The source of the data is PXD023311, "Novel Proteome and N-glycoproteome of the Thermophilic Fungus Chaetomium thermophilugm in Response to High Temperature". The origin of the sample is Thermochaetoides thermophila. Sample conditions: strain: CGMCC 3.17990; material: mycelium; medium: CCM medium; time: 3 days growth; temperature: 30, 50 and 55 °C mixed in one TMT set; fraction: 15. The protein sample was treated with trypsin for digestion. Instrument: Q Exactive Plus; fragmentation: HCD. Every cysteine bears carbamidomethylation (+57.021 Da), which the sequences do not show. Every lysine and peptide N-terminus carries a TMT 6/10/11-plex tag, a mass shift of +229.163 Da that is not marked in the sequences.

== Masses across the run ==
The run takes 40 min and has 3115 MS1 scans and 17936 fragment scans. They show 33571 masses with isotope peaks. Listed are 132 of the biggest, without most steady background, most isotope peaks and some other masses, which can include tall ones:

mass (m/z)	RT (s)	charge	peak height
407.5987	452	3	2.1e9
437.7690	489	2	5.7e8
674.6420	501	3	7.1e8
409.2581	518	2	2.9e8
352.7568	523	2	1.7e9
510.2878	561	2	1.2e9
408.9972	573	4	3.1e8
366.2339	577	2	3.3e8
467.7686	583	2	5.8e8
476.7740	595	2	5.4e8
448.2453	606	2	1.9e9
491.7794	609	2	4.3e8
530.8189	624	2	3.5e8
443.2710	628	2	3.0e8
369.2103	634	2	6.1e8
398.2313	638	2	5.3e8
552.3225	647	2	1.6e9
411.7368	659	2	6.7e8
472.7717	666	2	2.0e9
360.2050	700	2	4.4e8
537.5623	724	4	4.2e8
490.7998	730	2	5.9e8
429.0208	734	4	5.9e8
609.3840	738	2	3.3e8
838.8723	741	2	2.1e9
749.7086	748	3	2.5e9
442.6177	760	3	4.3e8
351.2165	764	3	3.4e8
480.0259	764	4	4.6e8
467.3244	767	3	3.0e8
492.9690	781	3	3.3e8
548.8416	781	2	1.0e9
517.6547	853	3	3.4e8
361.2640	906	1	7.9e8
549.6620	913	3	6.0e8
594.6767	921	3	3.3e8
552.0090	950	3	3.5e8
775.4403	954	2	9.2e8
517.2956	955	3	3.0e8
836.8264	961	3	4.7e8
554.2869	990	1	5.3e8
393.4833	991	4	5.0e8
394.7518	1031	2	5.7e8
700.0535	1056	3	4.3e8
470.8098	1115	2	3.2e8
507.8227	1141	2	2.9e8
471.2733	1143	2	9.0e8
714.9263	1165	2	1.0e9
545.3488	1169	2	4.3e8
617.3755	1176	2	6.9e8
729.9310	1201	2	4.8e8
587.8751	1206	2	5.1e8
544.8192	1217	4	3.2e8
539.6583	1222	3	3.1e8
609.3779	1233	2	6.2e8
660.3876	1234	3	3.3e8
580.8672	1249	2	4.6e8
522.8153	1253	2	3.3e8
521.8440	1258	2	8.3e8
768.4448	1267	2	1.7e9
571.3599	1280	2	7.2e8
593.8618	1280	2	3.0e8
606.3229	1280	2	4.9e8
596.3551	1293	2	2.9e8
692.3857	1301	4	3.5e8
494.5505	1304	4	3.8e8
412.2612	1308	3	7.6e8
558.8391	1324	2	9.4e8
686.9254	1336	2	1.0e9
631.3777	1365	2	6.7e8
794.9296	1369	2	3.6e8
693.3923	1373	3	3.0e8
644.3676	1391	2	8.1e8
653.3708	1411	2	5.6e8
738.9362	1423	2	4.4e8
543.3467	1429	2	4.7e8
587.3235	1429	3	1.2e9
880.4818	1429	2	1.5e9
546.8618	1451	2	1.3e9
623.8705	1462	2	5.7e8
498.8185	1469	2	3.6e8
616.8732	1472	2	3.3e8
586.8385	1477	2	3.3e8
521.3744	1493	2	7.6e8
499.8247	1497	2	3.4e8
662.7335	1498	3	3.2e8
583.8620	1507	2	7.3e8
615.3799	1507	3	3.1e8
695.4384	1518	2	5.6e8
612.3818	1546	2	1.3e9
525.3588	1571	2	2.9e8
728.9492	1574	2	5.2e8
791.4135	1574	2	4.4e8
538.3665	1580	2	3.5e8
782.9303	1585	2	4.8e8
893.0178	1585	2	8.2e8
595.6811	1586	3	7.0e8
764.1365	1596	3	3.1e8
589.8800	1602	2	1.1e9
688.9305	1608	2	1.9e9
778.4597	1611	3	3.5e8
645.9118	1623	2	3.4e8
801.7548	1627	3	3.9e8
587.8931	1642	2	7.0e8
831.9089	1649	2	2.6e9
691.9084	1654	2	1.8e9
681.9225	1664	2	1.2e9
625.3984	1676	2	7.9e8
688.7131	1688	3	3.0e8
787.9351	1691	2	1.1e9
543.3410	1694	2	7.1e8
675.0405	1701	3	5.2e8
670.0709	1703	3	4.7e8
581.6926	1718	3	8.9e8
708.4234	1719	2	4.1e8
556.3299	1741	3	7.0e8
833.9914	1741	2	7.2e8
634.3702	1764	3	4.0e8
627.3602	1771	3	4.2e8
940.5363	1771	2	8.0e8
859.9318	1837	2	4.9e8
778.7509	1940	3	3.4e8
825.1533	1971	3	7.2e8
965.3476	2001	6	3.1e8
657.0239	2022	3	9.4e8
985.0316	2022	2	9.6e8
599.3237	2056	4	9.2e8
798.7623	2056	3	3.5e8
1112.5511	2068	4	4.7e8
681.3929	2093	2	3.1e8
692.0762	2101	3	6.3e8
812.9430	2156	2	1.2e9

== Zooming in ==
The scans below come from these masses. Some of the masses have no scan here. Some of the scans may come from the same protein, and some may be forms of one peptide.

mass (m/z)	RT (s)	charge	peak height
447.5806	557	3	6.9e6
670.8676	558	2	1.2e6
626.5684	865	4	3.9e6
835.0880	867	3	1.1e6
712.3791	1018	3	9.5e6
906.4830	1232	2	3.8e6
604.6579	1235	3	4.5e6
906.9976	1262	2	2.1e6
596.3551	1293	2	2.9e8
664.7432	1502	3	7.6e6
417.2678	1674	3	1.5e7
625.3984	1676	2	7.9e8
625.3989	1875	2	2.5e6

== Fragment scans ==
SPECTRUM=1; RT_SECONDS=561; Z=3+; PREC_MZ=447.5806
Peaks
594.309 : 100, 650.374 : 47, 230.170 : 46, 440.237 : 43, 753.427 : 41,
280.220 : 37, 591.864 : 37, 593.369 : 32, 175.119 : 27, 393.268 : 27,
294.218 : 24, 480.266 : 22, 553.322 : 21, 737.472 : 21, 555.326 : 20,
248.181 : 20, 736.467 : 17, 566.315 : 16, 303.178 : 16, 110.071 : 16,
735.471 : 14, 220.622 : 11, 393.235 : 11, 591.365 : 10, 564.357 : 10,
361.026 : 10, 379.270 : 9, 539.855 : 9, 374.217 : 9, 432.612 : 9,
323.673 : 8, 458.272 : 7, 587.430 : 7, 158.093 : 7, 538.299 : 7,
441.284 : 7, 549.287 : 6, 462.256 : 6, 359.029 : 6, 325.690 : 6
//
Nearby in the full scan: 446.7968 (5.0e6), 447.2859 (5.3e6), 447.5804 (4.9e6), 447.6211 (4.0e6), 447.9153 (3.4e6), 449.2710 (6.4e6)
Interpretation: YSNPPIHGAR 99%
Protein: Aspartate aminotransferase (CTHT_0000600, G0RYU4, Chaetomium thermophilum)
Assigned peaks:
- 175.119: y1
- 303.178: y3
- 440.237: y4
- 220.622: y4^2+
- 553.322: y5
- 650.374: y6
- 325.690: y6^2+
- 374.217: y7^2+
- 393.235: b1
- 480.266: b2
- 594.309: b3
- 158.093: y1-17
- 462.256: b2-18
- 566.315: a3
- 110.071: immonium H
- 230.170: cleaved tag

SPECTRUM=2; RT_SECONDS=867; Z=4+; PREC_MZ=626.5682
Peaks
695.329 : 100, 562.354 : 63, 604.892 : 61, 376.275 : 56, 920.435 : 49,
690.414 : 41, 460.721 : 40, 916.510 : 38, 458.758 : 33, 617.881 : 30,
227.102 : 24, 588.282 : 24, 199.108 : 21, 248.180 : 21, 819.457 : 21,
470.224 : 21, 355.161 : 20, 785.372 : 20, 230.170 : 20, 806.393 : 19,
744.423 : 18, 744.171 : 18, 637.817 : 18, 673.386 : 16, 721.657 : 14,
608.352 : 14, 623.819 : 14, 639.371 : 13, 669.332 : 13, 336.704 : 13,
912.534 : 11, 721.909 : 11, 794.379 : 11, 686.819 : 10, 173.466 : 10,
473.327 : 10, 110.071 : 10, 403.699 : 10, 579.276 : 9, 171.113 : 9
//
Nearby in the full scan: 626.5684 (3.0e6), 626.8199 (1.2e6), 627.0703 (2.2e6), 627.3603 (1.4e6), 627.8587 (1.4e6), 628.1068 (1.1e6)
Interpretation: HACAHNPTGVDPTPEQWK 99%
Protein: Aspartate aminotransferase (CTHT_0000600, G0RYU4, Chaetomium thermophilum)
Assigned peaks:
- 376.275: y1
- 562.354: y2
- 690.414: y3
- 819.457: y4
- 916.510: y5
- 458.758: y5^2+
- 669.332: b4
- 806.393: b5
- 403.699: b5^2+
- 920.435: b6
- 460.721: b6^2+
- 588.282: b9^2+
- 637.817: b10^2+
- 695.329: b11^2+
- 794.379: b13^2+
- 673.386: y3-17
- 579.276: b9-18^2+
- 686.819: b11-17^2+
- 785.372: b13-18^2+
- 171.113: int. PT-28
- 199.108: int. PT
- 227.102: int. PE
- 355.161: int. PEQ
- 470.224: int. PTGVD
- 110.071: immonium H
- 230.170: cleaved tag

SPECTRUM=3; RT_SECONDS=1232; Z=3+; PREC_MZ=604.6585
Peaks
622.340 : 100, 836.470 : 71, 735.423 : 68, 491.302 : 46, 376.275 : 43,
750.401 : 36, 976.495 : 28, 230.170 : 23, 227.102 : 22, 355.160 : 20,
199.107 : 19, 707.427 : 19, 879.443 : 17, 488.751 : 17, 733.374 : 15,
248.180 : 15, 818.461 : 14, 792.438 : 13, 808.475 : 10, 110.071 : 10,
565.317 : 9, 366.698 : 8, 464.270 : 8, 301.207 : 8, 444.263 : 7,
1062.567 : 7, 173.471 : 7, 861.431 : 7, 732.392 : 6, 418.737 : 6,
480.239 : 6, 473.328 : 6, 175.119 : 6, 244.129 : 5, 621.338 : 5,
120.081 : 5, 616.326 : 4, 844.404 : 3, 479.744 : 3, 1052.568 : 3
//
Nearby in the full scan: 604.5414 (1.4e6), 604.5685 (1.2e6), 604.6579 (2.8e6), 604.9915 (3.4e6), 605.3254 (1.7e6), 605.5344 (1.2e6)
Interpretation: AYTGLTPEQMDK 99%
Protein: Aspartate aminotransferase (CTHT_0000600, G0RYU4, Chaetomium thermophilum)
Assigned peaks:
- 376.275: y1
- 491.302: y2
- 750.401: y4
- 879.443: y5
- 976.495: y6
- 488.751: y6^2+
- 301.207: b1
- 464.270: b2
- 565.317: b3
- 622.340: b4
- 735.423: b5
- 836.470: b6
- 1062.567: b8
- 732.392: y4-18
- 733.374: y4-17
- 366.698: y4-18^2+
- 861.431: y5-18
- 479.744: y6-18^2+
- 480.239: y6-17^2+
- 818.461: b6-18
- 707.427: a5
- 808.475: a6
- 199.107: int. TP
- 227.102: int. PE
- 355.160: int. PEQ
- 230.170: cleaved tag

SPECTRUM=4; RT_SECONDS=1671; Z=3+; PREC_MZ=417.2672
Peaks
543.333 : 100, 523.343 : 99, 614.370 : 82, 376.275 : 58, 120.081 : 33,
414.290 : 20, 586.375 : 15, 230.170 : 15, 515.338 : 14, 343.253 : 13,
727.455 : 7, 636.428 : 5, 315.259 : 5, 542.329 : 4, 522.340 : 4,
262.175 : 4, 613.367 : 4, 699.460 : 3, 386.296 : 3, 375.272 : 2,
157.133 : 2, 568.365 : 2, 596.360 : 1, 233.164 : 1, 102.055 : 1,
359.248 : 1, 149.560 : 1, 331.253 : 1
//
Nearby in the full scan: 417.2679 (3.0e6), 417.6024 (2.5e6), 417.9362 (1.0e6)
Interpretation: LAEAIFK 99%
Protein: Aspartate aminotransferase (CTHT_0000600, G0RYU4, Chaetomium thermophilum)
Assigned peaks:
- 376.275: y1
- 523.343: y2
- 262.175: y2^2+
- 636.428: y3
- 343.253: b1
- 414.290: b2
- 543.333: b3
- 614.370: b4
- 727.455: b5
- 359.248: y1-17
- 596.360: b4-18
- 315.259: a1
- 386.296: a2
- 515.338: a3
- 586.375: a4
- 699.460: a5
- 102.055: immonium E
- 120.081: immonium F
- 230.170: cleaved tag

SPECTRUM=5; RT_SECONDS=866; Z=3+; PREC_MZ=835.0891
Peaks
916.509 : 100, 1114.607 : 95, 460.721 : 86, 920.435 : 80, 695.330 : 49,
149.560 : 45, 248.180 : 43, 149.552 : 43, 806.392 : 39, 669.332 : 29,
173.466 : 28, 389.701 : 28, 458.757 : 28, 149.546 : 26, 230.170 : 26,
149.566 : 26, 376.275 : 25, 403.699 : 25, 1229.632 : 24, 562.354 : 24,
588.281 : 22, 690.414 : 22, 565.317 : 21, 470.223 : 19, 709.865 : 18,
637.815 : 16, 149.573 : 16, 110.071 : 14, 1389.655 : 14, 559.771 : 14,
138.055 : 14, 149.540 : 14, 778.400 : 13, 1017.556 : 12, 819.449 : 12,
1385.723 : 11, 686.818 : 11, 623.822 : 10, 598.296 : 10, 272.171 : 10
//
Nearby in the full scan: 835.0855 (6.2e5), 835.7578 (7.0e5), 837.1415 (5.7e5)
Same neutral mass as scan 2, at another charge and at about the same time. Shared peaks include scan 2's b10^2+, b11^2+, y1, y2, y3, y4, y5 and y5^2+.
Interpretation: HACAHNPTGVDPTPEQWK 99%
Protein: Aspartate aminotransferase (CTHT_0000600, G0RYU4, Chaetomium thermophilum)
Assigned peaks:
- 376.275: y1
- 562.354: y2
- 690.414: y3
- 819.449: y4
- 916.509: y5
- 458.757: y5^2+
- 1017.556: y6
- 1114.607: y7
- 1229.632: y8
- 1385.723: y10
- 598.296: b3
- 669.332: b4
- 806.392: b5
- 403.699: b5^2+
- 920.435: b6
- 460.721: b6^2+
- 559.771: b8^2+
- 588.281: b9^2+
- 637.815: b10^2+
- 1389.655: b11
- 695.330: b11^2+
- 686.818: b11-17^2+
- 778.400: a5
- 470.223: int. PTGVD
- 110.071: immonium H
- 230.170: cleaved tag

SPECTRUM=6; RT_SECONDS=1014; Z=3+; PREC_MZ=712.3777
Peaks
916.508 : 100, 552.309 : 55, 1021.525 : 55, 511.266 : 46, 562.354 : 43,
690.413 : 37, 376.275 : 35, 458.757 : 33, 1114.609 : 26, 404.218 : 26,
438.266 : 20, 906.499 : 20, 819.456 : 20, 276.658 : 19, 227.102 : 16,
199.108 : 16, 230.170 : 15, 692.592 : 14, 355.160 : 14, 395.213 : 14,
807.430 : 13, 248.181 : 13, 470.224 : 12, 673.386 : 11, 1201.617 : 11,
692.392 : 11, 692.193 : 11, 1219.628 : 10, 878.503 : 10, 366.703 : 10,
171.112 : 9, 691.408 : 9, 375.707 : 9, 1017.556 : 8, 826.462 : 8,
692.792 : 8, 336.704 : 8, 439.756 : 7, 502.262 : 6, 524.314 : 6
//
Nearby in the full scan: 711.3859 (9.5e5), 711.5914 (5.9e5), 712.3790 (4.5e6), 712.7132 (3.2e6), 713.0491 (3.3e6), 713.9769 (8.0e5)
Against scan 2, the neutral mass is about 368.13 Da lighter. The peaks in common include that scan's y1, y2, y3, y4, y5 and y5^2+. Shifted by that mass, divided by the ion's charge: scan 2's b5 to 438.266 (b2 here), b6 to 552.309 (b3 here), b6^2+ to 276.658 (b3^2+ here), b9^2+ to 404.218 (b6^2+ here), b11^2+ to 511.266 (b8^2+ here).
Interpretation: AHNPTGVDPTPEQWK 99%
Protein: Aspartate aminotransferase (CTHT_0000600, G0RYU4, Chaetomium thermophilum)
Assigned peaks:
- 376.275: y1
- 562.354: y2
- 690.413: y3
- 819.456: y4
- 916.508: y5
- 458.757: y5^2+
- 1017.556: y6
- 1114.609: y7
- 438.266: b2
- 552.309: b3
- 276.658: b3^2+
- 375.707: b5^2+
- 807.430: b6
- 404.218: b6^2+
- 906.499: b7
- 1021.525: b8
- 511.266: b8^2+
- 1219.628: b10
- 673.386: y3-17
- 366.703: b5-18^2+
- 395.213: b6-18^2+
- 502.262: b8-18^2+
- 1201.617: b10-18
- 524.314: a3
- 878.503: a7
- 171.112: int. PT-28
- 199.108: int. PT
- 227.102: int. PE
- 355.160: int. PEQ
- 470.224: int. PTGVD
- 230.170: cleaved tag

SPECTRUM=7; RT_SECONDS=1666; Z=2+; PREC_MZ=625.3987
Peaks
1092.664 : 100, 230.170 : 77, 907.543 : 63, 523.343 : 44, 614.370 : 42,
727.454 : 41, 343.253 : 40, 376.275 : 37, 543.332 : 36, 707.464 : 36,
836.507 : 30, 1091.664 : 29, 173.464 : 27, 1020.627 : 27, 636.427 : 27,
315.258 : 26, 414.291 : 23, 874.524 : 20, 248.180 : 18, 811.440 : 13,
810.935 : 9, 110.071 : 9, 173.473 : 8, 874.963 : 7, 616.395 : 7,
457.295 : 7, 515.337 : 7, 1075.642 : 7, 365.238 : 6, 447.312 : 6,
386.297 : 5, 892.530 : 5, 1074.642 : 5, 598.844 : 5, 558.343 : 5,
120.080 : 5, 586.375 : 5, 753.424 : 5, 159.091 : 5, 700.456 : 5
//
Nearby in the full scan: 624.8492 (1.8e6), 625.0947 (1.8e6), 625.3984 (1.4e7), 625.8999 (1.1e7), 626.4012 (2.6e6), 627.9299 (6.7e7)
The same neutral mass as scan 4, in a different charge state and at about the same time. The peaks in common include scan 4's b1, b2, b3, b4, b5, y1, y2 and y3.
Interpretation: LAEAIFK 99%
Protein: Aspartate aminotransferase (CTHT_0000600, G0RYU4, Chaetomium thermophilum)
Assigned peaks:
- 376.275: y1
- 523.343: y2
- 636.427: y3
- 707.464: y4
- 836.507: y5
- 907.543: y6
- 343.253: b1
- 414.291: b2
- 543.332: b3
- 614.370: b4
- 727.454: b5
- 874.524: b6
- 315.258: a1
- 386.297: a2
- 515.337: a3
- 586.375: a4
- 616.395: precursor-18^2+
- 120.080: immonium F
- 230.170: cleaved tag

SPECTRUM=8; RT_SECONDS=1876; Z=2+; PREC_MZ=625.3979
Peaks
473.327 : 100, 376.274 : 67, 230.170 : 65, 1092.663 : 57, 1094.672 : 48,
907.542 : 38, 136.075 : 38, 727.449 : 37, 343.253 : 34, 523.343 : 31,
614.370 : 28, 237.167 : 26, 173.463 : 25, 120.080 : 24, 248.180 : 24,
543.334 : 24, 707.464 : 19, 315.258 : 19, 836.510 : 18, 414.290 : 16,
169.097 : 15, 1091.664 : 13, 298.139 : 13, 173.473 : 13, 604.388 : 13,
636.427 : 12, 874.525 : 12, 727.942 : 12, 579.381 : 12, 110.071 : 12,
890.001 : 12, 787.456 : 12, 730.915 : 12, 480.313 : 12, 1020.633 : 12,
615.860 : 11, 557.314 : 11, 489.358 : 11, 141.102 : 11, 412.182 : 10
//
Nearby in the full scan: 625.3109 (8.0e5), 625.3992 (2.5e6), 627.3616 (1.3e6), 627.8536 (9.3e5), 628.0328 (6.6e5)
Same neutral mass as scan 4, in a different charge state, but 3 min later. Shared peaks include scan 4's b1, b2, b3, b4, b5, y1, y2 and y3.
Interpretation: LAEAIFK 99%
Protein: Aspartate aminotransferase (CTHT_0000600, G0RYU4, Chaetomium thermophilum)
Assigned peaks:
- 376.274: y1
- 523.343: y2
- 636.427: y3
- 707.464: y4
- 836.510: y5
- 907.542: y6
- 343.253: b1
- 414.290: b2
- 543.334: b3
- 614.370: b4
- 727.449: b5
- 874.525: b6
- 315.258: a1
- 120.080: immonium F
- 230.170: cleaved tag

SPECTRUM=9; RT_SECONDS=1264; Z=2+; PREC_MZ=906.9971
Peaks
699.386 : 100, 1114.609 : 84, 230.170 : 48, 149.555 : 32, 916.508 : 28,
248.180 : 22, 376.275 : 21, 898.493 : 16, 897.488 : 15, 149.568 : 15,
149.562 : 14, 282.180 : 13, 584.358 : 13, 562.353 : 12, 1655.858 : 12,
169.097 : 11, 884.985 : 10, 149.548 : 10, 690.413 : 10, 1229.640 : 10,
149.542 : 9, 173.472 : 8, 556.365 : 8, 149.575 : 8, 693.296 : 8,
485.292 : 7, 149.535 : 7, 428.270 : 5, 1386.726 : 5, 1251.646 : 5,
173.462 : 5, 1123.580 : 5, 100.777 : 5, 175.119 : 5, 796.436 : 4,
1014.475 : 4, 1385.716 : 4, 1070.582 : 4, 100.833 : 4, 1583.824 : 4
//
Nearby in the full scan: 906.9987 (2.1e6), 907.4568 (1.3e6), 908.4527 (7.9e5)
Against scan 6, this peptide measures about 322.13 Da lighter. Recurring here: that scan's y1, y2, y3, y5 and y7. Moved by the same mass: that scan's b6 to 485.292 (b3 here), b7 to 584.358 (b4 here), b8 to 699.386 (b5 here), b10 to 897.488 (b7 here).
Interpretation: PTGVDPTPEQWK 99%
Protein: Aspartate aminotransferase (CTHT_0000600, G0RYU4, Chaetomium thermophilum)
Assigned peaks:
- 376.275: y1
- 562.353: y2
- 690.413: y3
- 916.508: y5
- 1114.609: y7
- 1229.640: y8
- 1385.716: y10
- 428.270: b2
- 485.292: b3
- 584.358: b4
- 699.386: b5
- 796.436: b6
- 897.488: b7
- 1123.580: b9
- 1251.646: b10
- 556.365: a4
- 230.170: cleaved tag
- 898.493: b7 isotope
- 1386.726: y10 isotope

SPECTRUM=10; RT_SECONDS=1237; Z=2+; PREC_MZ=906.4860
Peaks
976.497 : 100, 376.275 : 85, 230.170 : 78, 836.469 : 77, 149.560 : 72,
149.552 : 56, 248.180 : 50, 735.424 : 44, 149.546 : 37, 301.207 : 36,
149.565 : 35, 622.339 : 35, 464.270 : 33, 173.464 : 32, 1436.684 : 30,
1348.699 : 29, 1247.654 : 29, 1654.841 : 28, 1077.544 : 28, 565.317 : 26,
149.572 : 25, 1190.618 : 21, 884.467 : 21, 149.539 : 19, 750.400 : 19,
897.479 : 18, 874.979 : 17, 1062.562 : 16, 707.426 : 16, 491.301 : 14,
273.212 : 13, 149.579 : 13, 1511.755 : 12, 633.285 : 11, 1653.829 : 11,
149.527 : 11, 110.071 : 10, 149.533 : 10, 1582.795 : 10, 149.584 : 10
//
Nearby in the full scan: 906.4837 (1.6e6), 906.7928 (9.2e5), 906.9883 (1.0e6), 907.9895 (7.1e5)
Same neutral mass as scan 3, at another charge and at about the same time. Shared peaks include scan 3's b4, b5, b6, b8, y1, y2, y4 and y6.
Interpretation: AYTGLTPEQMDK 99%
Protein: Aspartate aminotransferase (CTHT_0000600, G0RYU4, Chaetomium thermophilum)
Assigned peaks:
- 376.275: y1
- 491.301: y2
- 750.400: y4
- 976.497: y6
- 1077.544: y7
- 1247.654: y9
- 1348.699: y10
- 1511.755: y11
- 301.207: b1
- 464.270: b2
- 565.317: b3
- 622.339: b4
- 735.424: b5
- 836.469: b6
- 1062.562: b8
- 1190.618: b9
- 1436.684: b11
- 273.212: a1
- 707.426: a5
- 897.479: precursor-18^2+
- 230.170: cleaved tag

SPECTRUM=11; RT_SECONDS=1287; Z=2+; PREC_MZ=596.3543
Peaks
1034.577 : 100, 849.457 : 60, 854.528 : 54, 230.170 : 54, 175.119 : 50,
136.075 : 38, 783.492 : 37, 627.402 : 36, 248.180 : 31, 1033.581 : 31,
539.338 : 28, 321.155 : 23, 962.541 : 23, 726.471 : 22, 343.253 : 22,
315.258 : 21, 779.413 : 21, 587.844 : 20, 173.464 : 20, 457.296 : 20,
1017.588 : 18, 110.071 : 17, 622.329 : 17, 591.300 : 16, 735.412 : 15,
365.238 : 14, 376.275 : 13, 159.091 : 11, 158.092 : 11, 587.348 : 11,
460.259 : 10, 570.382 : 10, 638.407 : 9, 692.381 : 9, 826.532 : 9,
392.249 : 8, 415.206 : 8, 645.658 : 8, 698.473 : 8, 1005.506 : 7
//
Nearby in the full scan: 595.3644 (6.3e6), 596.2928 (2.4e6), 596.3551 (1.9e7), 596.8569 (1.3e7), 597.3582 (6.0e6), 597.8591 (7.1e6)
Interpretation: INLGVGAYR 99%
Protein: Aspartate aminotransferase (CTHT_0000600, G0RYU4, Chaetomium thermophilum)
Assigned peaks:
- 175.119: y1
- 622.329: y6
- 735.412: y7
- 849.457: y8
- 343.253: b1
- 457.296: b2
- 570.382: b3
- 627.402: b4
- 726.471: b5
- 783.492: b6
- 854.528: b7
- 1017.588: b8
- 158.092: y1-17
- 321.155: y2-17
- 315.258: a1
- 698.473: a5
- 826.532: a7
- 587.348: precursor-18^2+
- 587.844: precursor-17^2+
- 136.075: immonium Y
- 230.170: cleaved tag

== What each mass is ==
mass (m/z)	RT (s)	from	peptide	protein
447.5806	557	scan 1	YSNPPIHGAR	Aspartate aminotransferase (G0RYU4)
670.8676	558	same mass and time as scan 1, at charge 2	YSNPPIHGAR	Aspartate aminotransferase (G0RYU4)
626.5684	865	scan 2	HACAHNPTGVDPTPEQWK	Aspartate aminotransferase (G0RYU4)
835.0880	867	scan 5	HACAHNPTGVDPTPEQWK	Aspartate aminotransferase (G0RYU4)
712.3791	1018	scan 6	AHNPTGVDPTPEQWK	Aspartate aminotransferase (G0RYU4)
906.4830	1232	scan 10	AYTGLTPEQMDK	Aspartate aminotransferase (G0RYU4)
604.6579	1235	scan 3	AYTGLTPEQMDK	Aspartate aminotransferase (G0RYU4)
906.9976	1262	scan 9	PTGVDPTPEQWK	Aspartate aminotransferase (G0RYU4)
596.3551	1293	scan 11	INLGVGAYR	Aspartate aminotransferase (G0RYU4)
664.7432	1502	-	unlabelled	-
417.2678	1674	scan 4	LAEAIFK	Aspartate aminotransferase (G0RYU4)
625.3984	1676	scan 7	LAEAIFK	Aspartate aminotransferase (G0RYU4)
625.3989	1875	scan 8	LAEAIFK	Aspartate aminotransferase (G0RYU4)

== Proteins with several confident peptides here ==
- Scans 1, 2, 3, 4, 5, 6, 7, 8, 9, 10 and 11: 7 peptides of Aspartate aminotransferase (CTHT_0000600, G0RYU4, Chaetomium thermophilum). These scans cover residues 53-61, 201-218, 307-316, 373-384 and 412-418 of its 421 residues.